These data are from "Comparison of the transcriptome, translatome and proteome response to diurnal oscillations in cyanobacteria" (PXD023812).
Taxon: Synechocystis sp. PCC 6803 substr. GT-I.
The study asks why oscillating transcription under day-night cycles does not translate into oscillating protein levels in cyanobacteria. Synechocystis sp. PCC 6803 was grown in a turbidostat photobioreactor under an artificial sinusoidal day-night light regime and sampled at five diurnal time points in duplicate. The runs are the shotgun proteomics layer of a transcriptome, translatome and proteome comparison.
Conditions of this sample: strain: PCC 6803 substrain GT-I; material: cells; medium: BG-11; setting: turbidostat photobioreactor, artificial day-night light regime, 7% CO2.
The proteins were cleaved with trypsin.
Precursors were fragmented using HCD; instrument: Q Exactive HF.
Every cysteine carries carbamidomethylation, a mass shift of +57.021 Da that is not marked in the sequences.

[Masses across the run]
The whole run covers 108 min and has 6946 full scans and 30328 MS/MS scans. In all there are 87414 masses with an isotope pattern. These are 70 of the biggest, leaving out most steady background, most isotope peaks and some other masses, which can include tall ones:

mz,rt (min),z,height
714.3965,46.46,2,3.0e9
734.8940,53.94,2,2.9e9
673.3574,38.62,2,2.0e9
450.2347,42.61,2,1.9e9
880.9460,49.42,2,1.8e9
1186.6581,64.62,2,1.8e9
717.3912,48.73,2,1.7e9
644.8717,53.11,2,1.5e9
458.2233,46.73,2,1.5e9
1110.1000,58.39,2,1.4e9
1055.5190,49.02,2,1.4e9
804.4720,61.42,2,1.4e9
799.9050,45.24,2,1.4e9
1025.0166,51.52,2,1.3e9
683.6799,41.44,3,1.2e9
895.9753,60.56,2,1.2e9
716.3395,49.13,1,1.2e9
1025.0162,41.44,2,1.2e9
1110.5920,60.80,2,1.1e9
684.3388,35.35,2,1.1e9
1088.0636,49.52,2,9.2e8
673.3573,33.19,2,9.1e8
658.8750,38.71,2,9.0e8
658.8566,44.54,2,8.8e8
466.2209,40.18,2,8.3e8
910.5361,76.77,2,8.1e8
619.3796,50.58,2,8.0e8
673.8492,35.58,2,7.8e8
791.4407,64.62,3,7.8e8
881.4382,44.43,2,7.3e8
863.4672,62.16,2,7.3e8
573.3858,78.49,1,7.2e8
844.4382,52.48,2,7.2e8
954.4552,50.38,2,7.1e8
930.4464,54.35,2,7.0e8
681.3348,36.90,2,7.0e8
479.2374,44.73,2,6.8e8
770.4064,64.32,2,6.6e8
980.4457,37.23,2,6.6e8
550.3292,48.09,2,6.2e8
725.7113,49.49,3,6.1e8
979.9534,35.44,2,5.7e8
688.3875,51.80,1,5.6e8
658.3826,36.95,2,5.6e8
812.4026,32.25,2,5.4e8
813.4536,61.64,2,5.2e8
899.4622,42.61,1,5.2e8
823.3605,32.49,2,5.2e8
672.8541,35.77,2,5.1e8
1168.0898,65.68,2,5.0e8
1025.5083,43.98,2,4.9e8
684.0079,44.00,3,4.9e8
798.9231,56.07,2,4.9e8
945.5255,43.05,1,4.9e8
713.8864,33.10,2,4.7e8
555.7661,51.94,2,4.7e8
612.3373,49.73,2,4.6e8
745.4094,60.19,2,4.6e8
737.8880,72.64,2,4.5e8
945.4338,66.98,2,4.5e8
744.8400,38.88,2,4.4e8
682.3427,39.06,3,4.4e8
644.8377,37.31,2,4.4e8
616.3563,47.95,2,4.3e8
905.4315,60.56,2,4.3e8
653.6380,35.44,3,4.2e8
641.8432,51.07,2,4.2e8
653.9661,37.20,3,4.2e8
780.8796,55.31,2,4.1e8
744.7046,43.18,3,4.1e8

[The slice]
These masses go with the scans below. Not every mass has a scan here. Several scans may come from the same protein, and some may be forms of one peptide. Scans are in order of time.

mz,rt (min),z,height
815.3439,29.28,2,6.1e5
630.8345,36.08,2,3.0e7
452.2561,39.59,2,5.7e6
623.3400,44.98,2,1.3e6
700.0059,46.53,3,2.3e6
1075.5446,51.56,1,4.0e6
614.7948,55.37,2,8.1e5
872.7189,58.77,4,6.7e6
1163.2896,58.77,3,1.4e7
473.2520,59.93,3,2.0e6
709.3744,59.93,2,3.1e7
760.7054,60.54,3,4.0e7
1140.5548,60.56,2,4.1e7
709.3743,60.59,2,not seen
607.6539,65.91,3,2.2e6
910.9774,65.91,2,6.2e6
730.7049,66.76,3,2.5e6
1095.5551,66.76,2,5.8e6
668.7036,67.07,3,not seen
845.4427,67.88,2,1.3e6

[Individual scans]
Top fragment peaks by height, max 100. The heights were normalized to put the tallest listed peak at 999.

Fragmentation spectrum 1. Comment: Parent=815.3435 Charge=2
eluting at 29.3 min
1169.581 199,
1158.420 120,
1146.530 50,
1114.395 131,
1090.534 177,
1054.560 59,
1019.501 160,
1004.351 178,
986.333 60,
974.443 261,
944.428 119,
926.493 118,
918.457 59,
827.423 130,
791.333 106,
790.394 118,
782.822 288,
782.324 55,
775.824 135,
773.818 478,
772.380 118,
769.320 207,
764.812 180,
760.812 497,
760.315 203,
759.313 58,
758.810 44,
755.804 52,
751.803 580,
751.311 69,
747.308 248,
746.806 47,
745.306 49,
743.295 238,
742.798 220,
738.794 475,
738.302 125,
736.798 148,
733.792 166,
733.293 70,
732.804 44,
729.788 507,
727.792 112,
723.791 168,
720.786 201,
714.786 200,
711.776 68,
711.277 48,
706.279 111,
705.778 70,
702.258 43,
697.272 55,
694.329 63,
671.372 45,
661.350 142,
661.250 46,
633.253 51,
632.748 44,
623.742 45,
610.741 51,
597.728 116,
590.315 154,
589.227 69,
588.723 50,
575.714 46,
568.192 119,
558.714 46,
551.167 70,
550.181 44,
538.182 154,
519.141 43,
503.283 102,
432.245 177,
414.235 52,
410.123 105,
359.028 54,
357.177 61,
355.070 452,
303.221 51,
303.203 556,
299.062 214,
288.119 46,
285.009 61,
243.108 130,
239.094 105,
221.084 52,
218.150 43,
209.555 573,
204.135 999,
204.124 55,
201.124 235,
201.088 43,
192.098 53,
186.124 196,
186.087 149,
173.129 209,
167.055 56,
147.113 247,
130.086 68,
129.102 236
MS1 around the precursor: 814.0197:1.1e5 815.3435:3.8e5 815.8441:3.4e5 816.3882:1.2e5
Peptide call: unassigned

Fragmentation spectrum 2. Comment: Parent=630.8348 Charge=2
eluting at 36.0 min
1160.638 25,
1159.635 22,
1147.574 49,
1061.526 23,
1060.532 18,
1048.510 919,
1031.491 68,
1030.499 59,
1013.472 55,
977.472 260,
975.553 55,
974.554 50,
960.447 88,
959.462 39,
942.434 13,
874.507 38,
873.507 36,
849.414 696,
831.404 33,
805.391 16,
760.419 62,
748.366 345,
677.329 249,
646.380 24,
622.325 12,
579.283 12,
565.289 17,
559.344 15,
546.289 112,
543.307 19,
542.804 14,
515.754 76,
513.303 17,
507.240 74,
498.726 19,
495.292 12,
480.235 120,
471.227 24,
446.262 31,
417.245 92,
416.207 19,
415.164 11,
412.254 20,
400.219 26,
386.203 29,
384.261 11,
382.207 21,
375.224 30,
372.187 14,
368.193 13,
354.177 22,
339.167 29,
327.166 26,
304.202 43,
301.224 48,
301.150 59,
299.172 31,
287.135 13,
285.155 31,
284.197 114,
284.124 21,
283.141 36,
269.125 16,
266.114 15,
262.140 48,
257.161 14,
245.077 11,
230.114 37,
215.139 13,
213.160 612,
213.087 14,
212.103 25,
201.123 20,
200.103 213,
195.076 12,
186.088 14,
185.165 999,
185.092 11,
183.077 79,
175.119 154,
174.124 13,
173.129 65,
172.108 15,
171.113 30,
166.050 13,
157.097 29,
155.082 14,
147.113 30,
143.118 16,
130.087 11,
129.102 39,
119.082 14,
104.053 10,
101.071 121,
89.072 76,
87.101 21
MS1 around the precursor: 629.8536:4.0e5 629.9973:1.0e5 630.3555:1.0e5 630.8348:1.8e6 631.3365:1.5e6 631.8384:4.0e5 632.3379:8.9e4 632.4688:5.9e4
Peptide call: LVAQTAMELER, 0.99
Source protein: Trigger factor (tig, Q55511)
Assigned peaks:
101.071 imm Q
104.053 imm M
143.118 int. VA-CO
171.113 int. VA
172.108 int. AQ-CO
175.119 y1
185.165 a2
200.103 int. AQ
212.103 int. QT-H2O
213.160 b2
230.114 int. QT
283.141 int. AQT-H2O
284.197 b3
287.135 y2-NH3
299.172 int. VAQ
301.150 int. AQT
339.167 y5++
372.187 int. AQTA
384.261 a4
400.219 y3-NH3
412.254 b4
416.207 y7-H2O++
417.245 y3
480.235 y8-H2O++
495.292 b5-H2O
513.303 b5
515.754 y9-H2O++
546.289 y4
565.289 y10-H2O++
622.325 p-NH3++
677.329 y5
748.366 y6
831.404 y7-H2O
849.414 y7
959.462 y8-H2O
960.447 y8-NH3
977.472 y8
1030.499 y9-H2O
1031.491 y9-NH3
1048.510 y9
1147.574 y10

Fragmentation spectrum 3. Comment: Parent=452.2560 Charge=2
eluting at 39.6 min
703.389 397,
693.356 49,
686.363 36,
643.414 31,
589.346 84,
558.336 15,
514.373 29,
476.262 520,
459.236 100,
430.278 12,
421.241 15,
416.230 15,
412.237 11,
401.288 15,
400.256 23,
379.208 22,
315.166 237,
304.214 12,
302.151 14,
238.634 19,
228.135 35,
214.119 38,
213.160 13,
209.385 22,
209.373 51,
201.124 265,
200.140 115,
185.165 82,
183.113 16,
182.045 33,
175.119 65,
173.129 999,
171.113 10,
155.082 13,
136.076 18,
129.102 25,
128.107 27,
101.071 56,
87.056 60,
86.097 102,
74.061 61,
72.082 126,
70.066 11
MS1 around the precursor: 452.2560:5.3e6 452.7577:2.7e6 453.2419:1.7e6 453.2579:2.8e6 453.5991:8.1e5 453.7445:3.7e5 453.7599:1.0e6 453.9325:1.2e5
Peptide call: TVNIPGFR, 0.99
Source protein: Trigger factor (tig, Q55511)
Assigned peaks:
70.066 imm P
72.082 imm V
74.061 a1
86.097 imm L/I
87.056 imm N
155.082 int. PG
173.129 a2
175.119 y1
183.113 b2-H2O
200.140 int. NI-CO
201.124 b2
214.119 int. VN
228.135 int. NI
238.634 y4++
302.151 int. PGF
315.166 b3
379.208 y3
459.236 y4-NH3
476.262 y4
589.346 y5
686.363 y6-NH3
703.389 y6

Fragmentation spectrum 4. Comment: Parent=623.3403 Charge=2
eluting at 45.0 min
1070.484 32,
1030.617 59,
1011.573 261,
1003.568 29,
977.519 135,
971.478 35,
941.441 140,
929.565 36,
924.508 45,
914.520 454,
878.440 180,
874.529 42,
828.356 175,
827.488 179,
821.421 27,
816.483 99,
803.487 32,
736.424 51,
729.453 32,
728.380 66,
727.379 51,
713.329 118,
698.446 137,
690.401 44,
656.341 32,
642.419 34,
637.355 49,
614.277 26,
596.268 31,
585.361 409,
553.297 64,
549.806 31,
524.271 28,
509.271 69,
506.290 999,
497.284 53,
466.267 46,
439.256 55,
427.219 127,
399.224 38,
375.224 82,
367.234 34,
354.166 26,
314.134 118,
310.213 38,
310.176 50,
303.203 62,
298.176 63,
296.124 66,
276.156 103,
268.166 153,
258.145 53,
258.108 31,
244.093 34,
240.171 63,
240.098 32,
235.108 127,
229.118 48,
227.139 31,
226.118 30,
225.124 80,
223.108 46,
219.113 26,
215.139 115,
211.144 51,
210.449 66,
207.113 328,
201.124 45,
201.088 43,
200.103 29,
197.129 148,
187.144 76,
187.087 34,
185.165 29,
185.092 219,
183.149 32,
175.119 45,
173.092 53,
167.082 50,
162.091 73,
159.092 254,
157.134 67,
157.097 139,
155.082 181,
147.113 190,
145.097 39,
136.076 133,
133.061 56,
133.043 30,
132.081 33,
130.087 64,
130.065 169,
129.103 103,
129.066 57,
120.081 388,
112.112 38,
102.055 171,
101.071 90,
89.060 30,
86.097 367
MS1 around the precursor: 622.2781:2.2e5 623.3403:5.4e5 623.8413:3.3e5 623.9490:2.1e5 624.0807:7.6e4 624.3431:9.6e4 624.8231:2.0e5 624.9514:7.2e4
Peptide call: FSPSELPIVEK, 0.99
Source protein: Peptidyl-tRNA hydrolase (pth, Q59989)
Assigned peaks:
86.097 imm L/I
102.055 imm E
120.081 imm F
129.103 y1-H2O
130.087 y1-NH3
147.113 y1
157.097 int. SP-CO
167.082 int. SP-H2O
183.149 int. LP-CO
185.092 int. SP
201.124 int. VE-CO
207.113 a2
211.144 int. LP
229.118 int. VE
235.108 b2
258.145 y2-H2O
276.156 y2
296.124 int. PSE-H2O
310.213 int. PIV
314.134 int. PSE
375.224 y3
427.219 int. PSEL
439.256 int. PIVE
497.284 y9-H2O++
506.290 y9++
524.271 int. PSELP
549.806 y10++
585.361 y5
637.355 int. PSELPI
698.446 y6
827.488 y7
914.520 y8
1011.573 y9

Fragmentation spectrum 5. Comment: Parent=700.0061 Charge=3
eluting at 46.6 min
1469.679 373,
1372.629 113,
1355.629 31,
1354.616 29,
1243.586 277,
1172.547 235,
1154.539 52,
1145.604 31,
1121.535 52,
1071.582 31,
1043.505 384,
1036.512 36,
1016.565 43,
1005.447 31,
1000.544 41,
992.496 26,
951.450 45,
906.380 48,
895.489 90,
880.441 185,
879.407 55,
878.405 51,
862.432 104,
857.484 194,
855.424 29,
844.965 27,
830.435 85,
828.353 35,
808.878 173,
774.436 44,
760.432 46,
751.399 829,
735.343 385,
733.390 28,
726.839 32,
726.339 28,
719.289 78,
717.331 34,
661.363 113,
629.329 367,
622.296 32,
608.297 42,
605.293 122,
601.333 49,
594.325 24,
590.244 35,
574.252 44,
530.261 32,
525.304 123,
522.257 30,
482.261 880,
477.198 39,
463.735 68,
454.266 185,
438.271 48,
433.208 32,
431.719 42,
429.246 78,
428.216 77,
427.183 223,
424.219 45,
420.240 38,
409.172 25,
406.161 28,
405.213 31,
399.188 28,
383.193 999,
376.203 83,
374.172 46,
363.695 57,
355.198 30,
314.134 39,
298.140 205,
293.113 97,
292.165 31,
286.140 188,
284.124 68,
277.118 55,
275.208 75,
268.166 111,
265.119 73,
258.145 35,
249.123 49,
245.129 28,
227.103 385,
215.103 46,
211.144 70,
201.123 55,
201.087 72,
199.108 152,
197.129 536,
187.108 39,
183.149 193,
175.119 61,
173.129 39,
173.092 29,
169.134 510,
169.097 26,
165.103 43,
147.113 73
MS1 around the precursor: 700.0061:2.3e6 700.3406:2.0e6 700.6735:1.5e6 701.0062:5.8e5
Peptide call: [Delta:H(2)C(2)]-VAADVFPEAEYEPESYKK, 0.90
Source protein: Trigger factor (tig, Q55511)
Assigned peaks:
147.113 y1
169.134 a2
173.092 int. EA-CO
187.108 int. DV-CO
197.129 b2
199.108 int. PE-CO
201.087 int. EA
215.103 int. DV
227.103 int. PE
245.129 int. FP
265.119 int. EY-CO
268.166 b3
275.208 y2
286.140 int. ADV
292.165 int. YK
293.113 int. EY
298.140 int. PEA
314.134 int. PES
355.198 a4
374.172 int. FPE
376.203 y6++
383.193 b4
427.183 int. PEAE
431.719 y7-H2O++
433.208 int. ADVF
438.271 y3
454.266 a5
477.198 int. PESY
482.261 b5
522.257 y8++
525.304 y4
590.244 int. PEAEY
601.333 a6
605.293 int. PESYK
622.296 y10++
629.329 b6
719.289 int. PEAEYE
726.339 y12-H2O++
726.839 y12-H2O++ iso1
733.390 y6-H2O
735.343 y12++
751.399 y6
808.878 y13++
855.424 b8
862.432 y7-H2O
880.441 y7
951.450 y16++
1043.505 y8
1154.539 y9-H2O
1172.547 y9
1243.586 y10
1354.616 y11-H2O
1355.629 y11-H2O iso1
1372.629 y11
1469.679 y12

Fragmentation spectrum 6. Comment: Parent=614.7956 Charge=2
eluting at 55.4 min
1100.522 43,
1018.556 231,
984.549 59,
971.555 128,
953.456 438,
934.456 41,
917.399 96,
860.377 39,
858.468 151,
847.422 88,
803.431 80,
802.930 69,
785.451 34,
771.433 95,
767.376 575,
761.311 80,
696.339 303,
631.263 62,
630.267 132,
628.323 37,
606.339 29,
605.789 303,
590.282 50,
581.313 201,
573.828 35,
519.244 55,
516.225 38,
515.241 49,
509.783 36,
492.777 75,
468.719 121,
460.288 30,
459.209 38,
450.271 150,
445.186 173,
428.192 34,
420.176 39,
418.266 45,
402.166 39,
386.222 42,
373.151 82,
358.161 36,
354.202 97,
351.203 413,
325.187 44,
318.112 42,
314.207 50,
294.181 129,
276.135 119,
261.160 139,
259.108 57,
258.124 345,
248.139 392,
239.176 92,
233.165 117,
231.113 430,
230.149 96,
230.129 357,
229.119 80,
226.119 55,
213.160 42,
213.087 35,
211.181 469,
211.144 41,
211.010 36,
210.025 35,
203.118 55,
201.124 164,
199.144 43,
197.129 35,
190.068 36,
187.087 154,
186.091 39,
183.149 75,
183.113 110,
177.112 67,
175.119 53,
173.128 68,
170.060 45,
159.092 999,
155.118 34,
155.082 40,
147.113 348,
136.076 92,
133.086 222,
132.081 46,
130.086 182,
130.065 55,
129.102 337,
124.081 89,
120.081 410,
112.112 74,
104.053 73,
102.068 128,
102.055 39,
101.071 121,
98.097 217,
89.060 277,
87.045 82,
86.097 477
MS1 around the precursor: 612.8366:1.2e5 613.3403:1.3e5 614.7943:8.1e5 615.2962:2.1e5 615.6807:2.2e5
Peptide call: QFWADMVGFK, 0.99
Source protein: Perosamine synthetase (rfbE, P72893)
Assigned peaks:
101.071 a1
104.053 imm M
120.081 imm F
129.102 y1-H2O
130.086 y1-NH3
147.113 y1
159.092 imm W
248.139 a2
258.124 b2-H2O
259.108 b2-NH3
276.135 b2
294.181 y2
318.112 int. ADM
351.203 y3
373.151 int. WAD
445.186 b3-NH3
450.271 y4
468.719 y8-NH3++
515.241 b4-H2O
516.225 b4-NH3
581.313 y5
605.789 p-H2O++
630.267 b5-H2O
696.339 y6
761.311 b6-H2O
767.376 y7
860.377 b7-H2O
917.399 b8-H2O
953.456 y8
1100.522 y9

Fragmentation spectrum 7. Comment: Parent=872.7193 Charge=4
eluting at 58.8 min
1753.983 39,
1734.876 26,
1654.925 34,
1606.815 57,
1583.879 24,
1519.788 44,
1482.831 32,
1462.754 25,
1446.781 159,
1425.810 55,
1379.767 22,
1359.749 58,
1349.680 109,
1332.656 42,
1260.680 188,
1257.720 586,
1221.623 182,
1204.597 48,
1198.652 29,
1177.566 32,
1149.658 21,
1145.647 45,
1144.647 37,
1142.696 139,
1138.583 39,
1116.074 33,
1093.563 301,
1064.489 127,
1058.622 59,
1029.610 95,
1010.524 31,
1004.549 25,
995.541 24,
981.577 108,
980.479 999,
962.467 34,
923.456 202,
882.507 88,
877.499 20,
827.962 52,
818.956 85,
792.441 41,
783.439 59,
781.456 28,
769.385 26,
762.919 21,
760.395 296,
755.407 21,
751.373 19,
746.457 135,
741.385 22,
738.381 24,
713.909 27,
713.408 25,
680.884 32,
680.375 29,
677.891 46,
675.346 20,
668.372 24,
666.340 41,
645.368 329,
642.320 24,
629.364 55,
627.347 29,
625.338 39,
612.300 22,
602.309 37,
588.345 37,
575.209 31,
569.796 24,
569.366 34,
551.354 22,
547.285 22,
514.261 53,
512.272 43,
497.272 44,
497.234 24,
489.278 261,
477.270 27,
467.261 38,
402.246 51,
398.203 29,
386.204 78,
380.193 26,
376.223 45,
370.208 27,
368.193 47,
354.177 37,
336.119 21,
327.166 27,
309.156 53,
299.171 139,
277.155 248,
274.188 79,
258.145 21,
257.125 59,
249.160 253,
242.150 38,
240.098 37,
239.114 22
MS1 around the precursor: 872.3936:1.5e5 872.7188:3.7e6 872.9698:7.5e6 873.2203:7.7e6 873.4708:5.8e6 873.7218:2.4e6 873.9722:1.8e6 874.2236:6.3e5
Peptide call: IYVTLRPSVLDPAGTAVQSGLQQLGYDGVSQVR, 0.99
Source protein: Phosphoribosylformylglycinamidine synthase subunit PurS (purS, Q55842)
Assigned peaks:
242.150 int. LQ
249.160 a2
257.125 int. QQ
258.145 int. SGL
274.188 y2
277.155 b2
299.171 int. AVQ
327.166 int. PAGT
336.119 int. GYD
370.208 int. LQQ
376.223 b3
386.204 int. AVQS
398.203 int. PAGTA
402.246 y3
477.270 b4
489.278 y4
497.272 int. PAGTAV
512.272 int. PSVLD
547.285 y10++
588.345 y5
602.309 y11-H2O++
629.364 b11++
645.368 y6
666.340 y12-H2O++
675.346 y12++
677.891 b12++
713.408 b13++
713.909 b13++ iso1
746.457 b6
760.395 y7
783.439 b15-H2O++
792.441 b15++
818.956 b16-H2O++
827.962 b16++
877.499 b17++
923.456 y8
962.467 y9-H2O
980.479 y9
1029.610 b9
1093.563 y10
1116.074 y22++
1142.696 b10
1204.597 y11-NH3
1221.623 y11
1257.720 b11
1332.656 y12-NH3
1349.680 y12
1425.810 b13
1462.754 y13
1482.831 b14
1519.788 y14
1583.879 b15
1606.815 y15
1654.925 b16
1734.876 y16
1753.983 b17

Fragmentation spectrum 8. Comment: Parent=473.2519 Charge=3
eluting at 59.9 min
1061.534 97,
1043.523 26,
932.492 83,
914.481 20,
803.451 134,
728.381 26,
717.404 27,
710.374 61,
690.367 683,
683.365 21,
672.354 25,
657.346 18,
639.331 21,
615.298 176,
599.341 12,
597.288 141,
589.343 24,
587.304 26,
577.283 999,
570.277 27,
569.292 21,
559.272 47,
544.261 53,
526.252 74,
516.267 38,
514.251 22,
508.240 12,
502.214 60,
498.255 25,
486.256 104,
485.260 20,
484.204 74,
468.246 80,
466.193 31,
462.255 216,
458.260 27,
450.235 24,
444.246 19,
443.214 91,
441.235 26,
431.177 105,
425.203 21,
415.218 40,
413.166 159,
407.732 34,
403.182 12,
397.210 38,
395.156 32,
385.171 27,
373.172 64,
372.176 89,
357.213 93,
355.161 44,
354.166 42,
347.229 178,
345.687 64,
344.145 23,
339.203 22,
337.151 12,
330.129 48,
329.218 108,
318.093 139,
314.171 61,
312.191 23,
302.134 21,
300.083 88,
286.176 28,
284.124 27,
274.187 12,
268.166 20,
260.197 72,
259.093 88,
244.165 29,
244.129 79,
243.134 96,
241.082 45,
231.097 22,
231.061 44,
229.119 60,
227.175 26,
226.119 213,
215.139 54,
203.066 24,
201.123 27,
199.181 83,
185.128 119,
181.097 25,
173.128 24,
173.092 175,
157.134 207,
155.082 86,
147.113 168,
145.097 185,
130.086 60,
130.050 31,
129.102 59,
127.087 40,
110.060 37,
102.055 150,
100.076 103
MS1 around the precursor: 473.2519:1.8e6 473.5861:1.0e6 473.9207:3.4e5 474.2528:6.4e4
Peptide call: ATAIEELIDDSIK, 0.99
Source protein: Trigger factor (tig, Q55511)
Assigned peaks:
102.055 imm E
129.102 y1-H2O
130.086 y1-NH3
145.097 a2
147.113 y1
155.082 b2-H2O
157.134 int. AI-CO
173.092 b2
173.128 int. SI-CO
185.128 int. AI
199.181 int. LI-CO
201.123 int. SI
203.066 int. DS
215.139 int. IE-CO
226.119 b3-H2O
227.175 int. LI
229.119 int. ID
231.061 int. DD
231.097 int. EE-CO
241.082 int. EE-H2O
243.134 int. IE
244.129 b3
259.093 int. EE
260.197 y2
268.166 int. TAI-H2O
286.176 int. TAI
300.083 int. DDS-H2O
314.171 int. AIE
318.093 int. DDS
329.218 y3-H2O
339.203 b4-H2O
344.145 int. IDD
345.687 y6++
347.229 y3
354.166 int. IEE-H2O
357.213 b4
372.176 int. IEE
415.218 int. TAIE
431.177 int. IDDS
443.214 int. AIEE
444.246 y4-H2O
458.260 a5
462.255 y4
468.246 b5-H2O
485.260 int. IEEL
486.256 b5
559.272 y5-H2O
577.283 y5
587.304 a6
597.288 b6-H2O
615.298 b6
672.354 y6-H2O
690.367 y6
710.374 b7-H2O
728.381 b7
803.451 y7
914.481 y8-H2O
932.492 y8
1043.523 y9-H2O
1061.534 y9

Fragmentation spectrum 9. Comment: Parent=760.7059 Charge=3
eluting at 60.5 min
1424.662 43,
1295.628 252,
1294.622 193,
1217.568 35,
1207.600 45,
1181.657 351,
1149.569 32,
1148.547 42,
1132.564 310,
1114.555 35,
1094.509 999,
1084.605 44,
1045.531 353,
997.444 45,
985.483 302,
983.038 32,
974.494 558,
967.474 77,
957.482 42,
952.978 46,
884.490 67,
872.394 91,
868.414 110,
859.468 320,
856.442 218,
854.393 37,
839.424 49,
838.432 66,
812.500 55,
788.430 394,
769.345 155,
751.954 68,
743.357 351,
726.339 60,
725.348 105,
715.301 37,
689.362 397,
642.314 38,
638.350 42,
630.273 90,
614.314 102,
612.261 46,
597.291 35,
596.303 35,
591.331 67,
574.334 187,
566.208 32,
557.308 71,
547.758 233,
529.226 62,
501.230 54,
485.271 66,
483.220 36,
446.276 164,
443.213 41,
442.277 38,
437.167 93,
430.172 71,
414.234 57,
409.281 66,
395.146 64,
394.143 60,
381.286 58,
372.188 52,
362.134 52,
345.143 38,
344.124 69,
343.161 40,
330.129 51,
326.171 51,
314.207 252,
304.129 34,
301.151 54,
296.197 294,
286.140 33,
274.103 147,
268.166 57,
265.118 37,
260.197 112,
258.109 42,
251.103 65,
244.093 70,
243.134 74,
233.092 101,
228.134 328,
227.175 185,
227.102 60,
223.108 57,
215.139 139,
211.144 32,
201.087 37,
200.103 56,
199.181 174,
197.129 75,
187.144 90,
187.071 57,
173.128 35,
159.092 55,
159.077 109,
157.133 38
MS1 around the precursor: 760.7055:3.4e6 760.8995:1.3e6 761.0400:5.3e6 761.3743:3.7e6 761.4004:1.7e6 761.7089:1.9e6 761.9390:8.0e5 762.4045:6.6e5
Peptide call: ITAQAEEIEYSADAVDQWLK, 0.99
Source protein: Trigger factor (tig, Q55511)
Assigned peaks:
159.077 int. SA
159.092 imm W
187.071 int. AD
187.144 a2
197.129 b2-H2O
200.103 int. AQ
201.087 int. AE
215.139 b2
223.108 int. YS-CO
233.092 int. YS-H2O
243.134 int. EI
244.093 int. DQ
251.103 int. YS
258.109 int. ADA
260.197 y2
268.166 b3-H2O
274.103 int. SAD
286.140 int. DAV
301.151 int. TAQ
330.129 int. AEE
343.161 int. VDQ
345.143 int. SADA
372.188 int. TAQA
414.234 b4
430.172 int. DQW
437.167 int. YSAD
443.213 int. AEEI
446.276 y3
485.271 b5
557.308 y4-NH3
574.334 y4
596.303 b6-H2O
597.291 b6-NH3
614.314 b6
689.362 y5
725.348 b7-H2O
743.357 b7
788.430 y6
838.432 b8-H2O
856.442 b8
859.468 y7
967.474 b9-H2O
974.494 y8
985.483 b9
1045.531 y9
1114.555 y10-H2O
1132.564 y10
1148.547 b10
1217.568 b11-H2O
1295.628 y11
1424.662 y12

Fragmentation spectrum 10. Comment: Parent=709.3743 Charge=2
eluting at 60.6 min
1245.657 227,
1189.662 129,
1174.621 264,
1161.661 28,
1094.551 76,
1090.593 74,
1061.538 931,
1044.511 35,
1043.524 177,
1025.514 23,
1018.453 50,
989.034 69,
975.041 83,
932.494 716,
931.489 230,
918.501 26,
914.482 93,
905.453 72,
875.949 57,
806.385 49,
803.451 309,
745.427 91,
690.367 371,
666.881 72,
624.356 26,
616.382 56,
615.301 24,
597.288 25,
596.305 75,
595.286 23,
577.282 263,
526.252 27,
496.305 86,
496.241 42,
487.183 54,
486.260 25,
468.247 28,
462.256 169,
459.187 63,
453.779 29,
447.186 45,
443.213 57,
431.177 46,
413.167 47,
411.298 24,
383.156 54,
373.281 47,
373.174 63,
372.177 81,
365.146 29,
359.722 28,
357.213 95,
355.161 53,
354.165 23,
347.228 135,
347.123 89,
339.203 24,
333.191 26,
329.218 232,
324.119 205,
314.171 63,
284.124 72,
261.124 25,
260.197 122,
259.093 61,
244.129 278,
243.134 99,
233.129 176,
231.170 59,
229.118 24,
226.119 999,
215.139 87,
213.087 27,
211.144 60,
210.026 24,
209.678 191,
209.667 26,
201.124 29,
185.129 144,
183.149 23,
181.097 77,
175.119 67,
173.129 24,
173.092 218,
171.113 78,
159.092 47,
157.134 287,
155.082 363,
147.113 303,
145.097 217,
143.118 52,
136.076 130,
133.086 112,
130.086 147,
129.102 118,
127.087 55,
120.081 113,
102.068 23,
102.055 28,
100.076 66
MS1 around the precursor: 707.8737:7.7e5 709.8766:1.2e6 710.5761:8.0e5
Same neutral mass as scan 8, at another charge. The peaks in common include that scan's y2, y3, y4, y5, y6, y7, y8 and y9.
Peptide call: ATAIEELIDDSIK, 0.99
Source protein: Trigger factor (tig, Q55511)
Assigned peaks:
102.055 imm E
129.102 y1-H2O
130.086 y1-NH3
145.097 a2
147.113 y1
155.082 b2-H2O
157.134 int. AI-CO
173.092 b2
173.129 int. SI-CO
185.129 int. AI
201.124 int. SI
215.139 int. IE-CO
226.119 b3-H2O
229.118 int. ID
243.134 int. IE
244.129 b3
259.093 int. EE
260.197 y2
314.171 int. AIE
329.218 y3-H2O
339.203 b4-H2O
347.228 y3
354.165 int. IEE-H2O
357.213 b4
372.177 int. IEE
431.177 int. IDDS
443.213 int. AIEE
462.256 y4
468.247 b5-H2O
486.260 b5
577.282 y5
597.288 b6-H2O
615.301 b6
690.367 y6
803.451 y7
914.482 y8-H2O
932.494 y8
1043.524 y9-H2O
1044.511 y9-NH3
1061.538 y9
1174.621 y10
1245.657 y11

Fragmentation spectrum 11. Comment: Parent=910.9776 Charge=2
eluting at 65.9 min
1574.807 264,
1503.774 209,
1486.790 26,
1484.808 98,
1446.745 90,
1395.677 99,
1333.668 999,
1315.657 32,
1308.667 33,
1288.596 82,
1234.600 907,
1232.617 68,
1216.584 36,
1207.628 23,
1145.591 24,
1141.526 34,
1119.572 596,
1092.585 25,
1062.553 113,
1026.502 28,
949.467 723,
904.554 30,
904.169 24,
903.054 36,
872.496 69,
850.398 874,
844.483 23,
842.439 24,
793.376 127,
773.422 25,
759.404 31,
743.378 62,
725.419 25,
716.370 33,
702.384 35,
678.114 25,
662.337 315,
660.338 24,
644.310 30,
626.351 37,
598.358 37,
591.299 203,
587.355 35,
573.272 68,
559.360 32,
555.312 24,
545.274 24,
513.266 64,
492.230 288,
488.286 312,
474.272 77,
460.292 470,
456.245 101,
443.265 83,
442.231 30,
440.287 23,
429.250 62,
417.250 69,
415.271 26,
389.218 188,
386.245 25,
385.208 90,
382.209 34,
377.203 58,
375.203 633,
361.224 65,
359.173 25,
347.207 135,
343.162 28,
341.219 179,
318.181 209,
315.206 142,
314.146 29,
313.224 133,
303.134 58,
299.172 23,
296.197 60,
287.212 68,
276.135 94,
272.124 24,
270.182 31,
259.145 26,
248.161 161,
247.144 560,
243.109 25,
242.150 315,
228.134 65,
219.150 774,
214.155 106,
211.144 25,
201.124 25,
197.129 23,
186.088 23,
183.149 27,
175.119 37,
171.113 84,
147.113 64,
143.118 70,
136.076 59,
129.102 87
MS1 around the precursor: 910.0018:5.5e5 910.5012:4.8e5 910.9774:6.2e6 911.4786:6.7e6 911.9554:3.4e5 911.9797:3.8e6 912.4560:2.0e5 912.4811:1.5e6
Peptide call: FVAGIVDGIVGMAVDETK, 0.99
Source protein: Trigger factor (tig, Q55511)
Assigned peaks:
129.102 y1-H2O
143.118 int. VA-CO
147.113 y1
171.113 int. VA
219.150 a2
228.134 int. VAG
242.150 int. AGI
247.144 b2
248.161 y2
270.182 int. GIV
272.124 int. VDG
318.181 b3
341.219 int. VAGI
347.207 a4
359.173 int. VGMA
375.203 b4
377.203 y3
385.208 int. GIVD
460.292 a5
488.286 b5
492.230 y4
559.360 a6
587.355 b6
591.299 y5
662.337 y6
702.384 b7
743.378 y15-H2O++
759.404 b8
793.376 y7
850.398 y8
872.496 b9
949.467 y9
1062.553 y10
1119.572 y11
1216.584 y12-H2O
1234.600 y12
1315.657 y13-H2O
1333.668 y13
1446.745 y14
1503.774 y15
1574.807 y16

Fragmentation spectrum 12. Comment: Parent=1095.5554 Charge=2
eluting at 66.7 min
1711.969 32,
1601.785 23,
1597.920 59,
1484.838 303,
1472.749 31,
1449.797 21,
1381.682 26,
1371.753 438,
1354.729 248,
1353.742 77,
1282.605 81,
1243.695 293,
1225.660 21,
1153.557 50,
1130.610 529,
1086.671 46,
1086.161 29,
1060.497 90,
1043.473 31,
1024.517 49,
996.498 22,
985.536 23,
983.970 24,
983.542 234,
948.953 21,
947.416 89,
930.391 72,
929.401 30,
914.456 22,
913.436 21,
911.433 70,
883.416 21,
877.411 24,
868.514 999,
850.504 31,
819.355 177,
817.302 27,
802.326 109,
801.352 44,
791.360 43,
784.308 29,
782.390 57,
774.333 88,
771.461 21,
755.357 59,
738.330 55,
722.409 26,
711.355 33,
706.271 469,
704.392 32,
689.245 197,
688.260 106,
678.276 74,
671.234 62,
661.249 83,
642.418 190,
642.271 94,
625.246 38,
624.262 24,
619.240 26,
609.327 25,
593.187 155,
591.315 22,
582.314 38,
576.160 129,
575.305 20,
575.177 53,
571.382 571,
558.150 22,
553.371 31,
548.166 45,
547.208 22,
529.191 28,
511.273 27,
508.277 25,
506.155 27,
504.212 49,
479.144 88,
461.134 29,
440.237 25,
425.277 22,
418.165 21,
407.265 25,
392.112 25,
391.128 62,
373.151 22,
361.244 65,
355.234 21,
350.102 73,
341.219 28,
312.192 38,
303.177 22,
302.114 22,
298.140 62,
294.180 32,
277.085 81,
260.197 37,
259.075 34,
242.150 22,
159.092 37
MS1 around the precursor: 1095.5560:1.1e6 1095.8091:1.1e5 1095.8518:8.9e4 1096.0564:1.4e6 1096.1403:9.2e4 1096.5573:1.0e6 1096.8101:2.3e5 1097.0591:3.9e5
Peptide call: SDM[Oxidation]ENLIQIFDPEAPLTIK, 0.99
Source protein: Trigger factor (tig, Q55511)
Assigned peaks:
242.150 int. IQ
259.075 int. M[Oxidation]E-H2O
260.197 y2
277.085 int. M[Oxidation]E
294.180 int. PLT-H2O
298.140 int. PEA
312.192 int. PLT
341.219 int. NLI
350.102 b3
355.234 int. LIQ
361.244 y3
391.128 int. M[Oxidation]EN
392.112 int. DM[Oxidation]E
425.277 int. PLTI
461.134 b4-H2O
479.144 b4
504.212 int. M[Oxidation]ENL
506.155 int. DM[Oxidation]EN
508.277 int. PEAPL
529.191 b5-CH4SO
553.371 y5-H2O
571.382 y5
575.177 b5-H2O
576.160 b5-NH3
593.187 b5
609.327 int. PEAPLT
642.271 b6-CH4SO
642.418 y6
678.276 a6
688.260 b6-H2O
689.245 b6-NH3
706.271 b6
755.357 b7-CH4SO
771.461 y7
791.360 a7
801.352 b7-H2O
802.326 b7-NH3
819.355 b7
850.504 y8-H2O
868.514 y8
883.416 b8-CH4SO
929.401 b8-H2O
930.391 b8-NH3
947.416 b8
983.542 y9
996.498 b9-CH4SO
1043.473 b9-NH3
1060.497 b9
1130.610 y10
1243.695 y11
1353.742 y12-H2O
1354.729 y12-NH3
1371.753 y12
1484.838 y13
1597.920 y14
1711.969 y15

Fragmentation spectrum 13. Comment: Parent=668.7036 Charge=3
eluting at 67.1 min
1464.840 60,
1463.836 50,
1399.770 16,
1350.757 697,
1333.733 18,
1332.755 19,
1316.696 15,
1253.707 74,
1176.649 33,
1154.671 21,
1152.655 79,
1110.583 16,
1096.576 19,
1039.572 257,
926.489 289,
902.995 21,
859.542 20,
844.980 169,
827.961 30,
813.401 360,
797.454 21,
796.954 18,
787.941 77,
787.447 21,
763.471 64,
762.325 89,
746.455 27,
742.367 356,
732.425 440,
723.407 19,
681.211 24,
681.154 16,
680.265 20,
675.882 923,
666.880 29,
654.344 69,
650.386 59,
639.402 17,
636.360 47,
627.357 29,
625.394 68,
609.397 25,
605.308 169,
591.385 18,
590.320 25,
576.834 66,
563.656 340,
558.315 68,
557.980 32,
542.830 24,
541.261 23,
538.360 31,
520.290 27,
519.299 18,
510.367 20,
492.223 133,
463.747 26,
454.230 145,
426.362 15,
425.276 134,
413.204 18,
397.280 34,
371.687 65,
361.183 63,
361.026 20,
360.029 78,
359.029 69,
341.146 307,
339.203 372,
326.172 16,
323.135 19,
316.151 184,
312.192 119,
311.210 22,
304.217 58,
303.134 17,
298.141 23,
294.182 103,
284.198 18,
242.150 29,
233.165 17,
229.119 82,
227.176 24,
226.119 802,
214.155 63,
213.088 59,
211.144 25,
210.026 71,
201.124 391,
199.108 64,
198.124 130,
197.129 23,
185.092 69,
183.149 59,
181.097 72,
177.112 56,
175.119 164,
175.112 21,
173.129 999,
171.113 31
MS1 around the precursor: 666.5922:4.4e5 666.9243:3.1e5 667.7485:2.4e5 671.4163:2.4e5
Peptide call: SLDPQLPTILLAHLMADR, 0.99
Source protein: Nuclease SbcCD subunit D (sbcD, Q55661)
Assigned peaks:
171.113 int. PT-CO
173.129 a2
175.119 y1
181.097 y3++
183.149 int. LP-CO
185.092 int. DP-CO
198.124 int. PQ-CO
199.108 int. PT
201.124 b2
211.144 int. LP
213.088 int. DP
214.155 int. QL-CO
226.119 int. PQ
227.176 int. IL
229.119 int. LD
242.150 int. QL
294.182 int. LPT-H2O
298.141 b3-H2O
312.192 int. LPT
316.151 b3
326.172 int. LDP
339.203 int. PQL
341.146 int. DPQ
361.183 y3
371.687 y6++
413.204 b4
425.276 int. LPTI
454.230 int. LDPQ
463.747 y8++
492.223 y4
520.290 y9++
538.360 int. PTILL
541.261 b5
563.656 y15+++
576.834 y10++
605.308 y5
609.397 int. PTILLA
627.357 y11++
650.386 int. PQLPTI
654.344 b6
666.880 y12-H2O++
675.882 y12++
732.425 y13++
742.367 y6
787.447 y14-H2O++
787.941 y14-NH3++
813.401 y7
844.980 y15++
926.489 y8
1039.572 y9
1152.655 y10
1253.707 y11
1332.755 y12-H2O
1333.733 y12-NH3
1350.757 y12
1463.836 y13
1464.840 y13 iso1

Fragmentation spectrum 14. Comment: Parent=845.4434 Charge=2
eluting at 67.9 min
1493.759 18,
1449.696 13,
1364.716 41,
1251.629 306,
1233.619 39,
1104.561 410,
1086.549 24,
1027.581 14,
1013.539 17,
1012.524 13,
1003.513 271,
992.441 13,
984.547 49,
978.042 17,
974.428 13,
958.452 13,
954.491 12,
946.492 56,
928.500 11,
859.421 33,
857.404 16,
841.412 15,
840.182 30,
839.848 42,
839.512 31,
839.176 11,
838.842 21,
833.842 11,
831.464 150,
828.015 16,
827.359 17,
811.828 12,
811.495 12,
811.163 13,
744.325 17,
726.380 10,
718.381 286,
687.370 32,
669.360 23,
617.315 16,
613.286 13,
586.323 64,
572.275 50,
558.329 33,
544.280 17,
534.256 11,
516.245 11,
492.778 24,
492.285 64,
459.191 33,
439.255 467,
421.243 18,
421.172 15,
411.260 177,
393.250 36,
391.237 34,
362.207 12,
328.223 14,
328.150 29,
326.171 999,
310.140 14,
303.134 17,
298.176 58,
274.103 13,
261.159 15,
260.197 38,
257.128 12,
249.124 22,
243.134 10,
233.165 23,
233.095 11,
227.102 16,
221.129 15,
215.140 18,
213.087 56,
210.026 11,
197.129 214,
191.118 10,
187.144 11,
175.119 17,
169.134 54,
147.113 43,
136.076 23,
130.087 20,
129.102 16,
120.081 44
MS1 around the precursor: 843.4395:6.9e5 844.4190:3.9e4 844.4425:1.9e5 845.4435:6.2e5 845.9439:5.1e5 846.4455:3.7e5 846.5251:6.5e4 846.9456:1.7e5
Peptide call: [Delta:H(2)C(2)]-LGELFTGDLPETMIK, 0.85
Source protein: Trigger factor (tig, Q55511)
Assigned peaks:
120.081 imm F
129.102 y1-H2O
130.087 y1-NH3
147.113 y1
169.134 a2
197.129 b2
215.140 int. EL-CO
221.129 int. FT-CO
227.102 int. PE
233.095 int. TM
233.165 int. LF-CO
243.134 int. EL
249.124 int. FT
260.197 y2
261.159 int. LF
274.103 int. TGD
298.176 a3
310.140 int. PET-H2O
326.171 b3
328.150 int. PET
362.207 int. LFT
391.237 y3
411.260 a4
421.172 int. FTGD
421.243 b4-H2O
439.255 b4
459.191 int. PETM
492.285 y4
558.329 a5
572.275 int. PETMI
586.323 b5
617.315 y11-H2O++
669.360 b6-H2O
687.370 b6
718.381 y6
726.380 b7-H2O
831.464 y7
841.412 b8-H2O
859.421 b8
946.492 y8
954.491 b9-H2O
1003.513 y9
1086.549 y10-H2O
1104.561 y10
1233.619 y11-H2O
1251.629 y11
1364.716 y12
1493.759 y13

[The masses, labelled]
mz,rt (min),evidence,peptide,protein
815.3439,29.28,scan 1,unknown,-
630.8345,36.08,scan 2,LVAQTAMELER,tig
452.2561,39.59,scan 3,TVNIPGFR,tig
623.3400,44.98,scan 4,FSPSELPIVEK,pth
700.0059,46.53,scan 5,[Delta:H(2)C(2)]-VAADVFPEAEYEPESYKK,tig
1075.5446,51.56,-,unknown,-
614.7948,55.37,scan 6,QFWADMVGFK,rfbE
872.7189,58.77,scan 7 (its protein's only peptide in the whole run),IYVTLRPSVLDPAGTAVQSGLQQLGYDGVSQVR,purS (rests on one peptide)
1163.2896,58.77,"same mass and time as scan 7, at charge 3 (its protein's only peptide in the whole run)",IYVTLRPSVLDPAGTAVQSGLQQLGYDGVSQVR,purS (rests on one peptide)
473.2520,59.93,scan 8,ATAIEELIDDSIK,tig
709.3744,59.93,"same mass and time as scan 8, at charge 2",ATAIEELIDDSIK,tig
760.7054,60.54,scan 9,ITAQAEEIEYSADAVDQWLK,tig
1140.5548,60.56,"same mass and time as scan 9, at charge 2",ITAQAEEIEYSADAVDQWLK,tig
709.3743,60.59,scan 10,ATAIEELIDDSIK,tig
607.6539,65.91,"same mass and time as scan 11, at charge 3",FVAGIVDGIVGMAVDETK,tig
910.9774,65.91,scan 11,FVAGIVDGIVGMAVDETK,tig
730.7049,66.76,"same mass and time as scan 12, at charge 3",SDM[Oxidation]ENLIQIFDPEAPLTIK,tig
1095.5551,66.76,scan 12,SDM[Oxidation]ENLIQIFDPEAPLTIK,tig
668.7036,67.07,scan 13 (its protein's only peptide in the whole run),SLDPQLPTILLAHLMADR,sbcD (rests on one peptide)
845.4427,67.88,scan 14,[Delta:H(2)C(2)]-LGELFTGDLPETMIK,tig

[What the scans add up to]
- Scans 2, 3, 5, 8, 9, 10, 11, 12 and 14: 8 peptides of Trigger factor (tig, Q55511). These scans cover residues 38-45, 65-77, 95-151, 210-227, 309-323 and 329-339 of its 471 residues.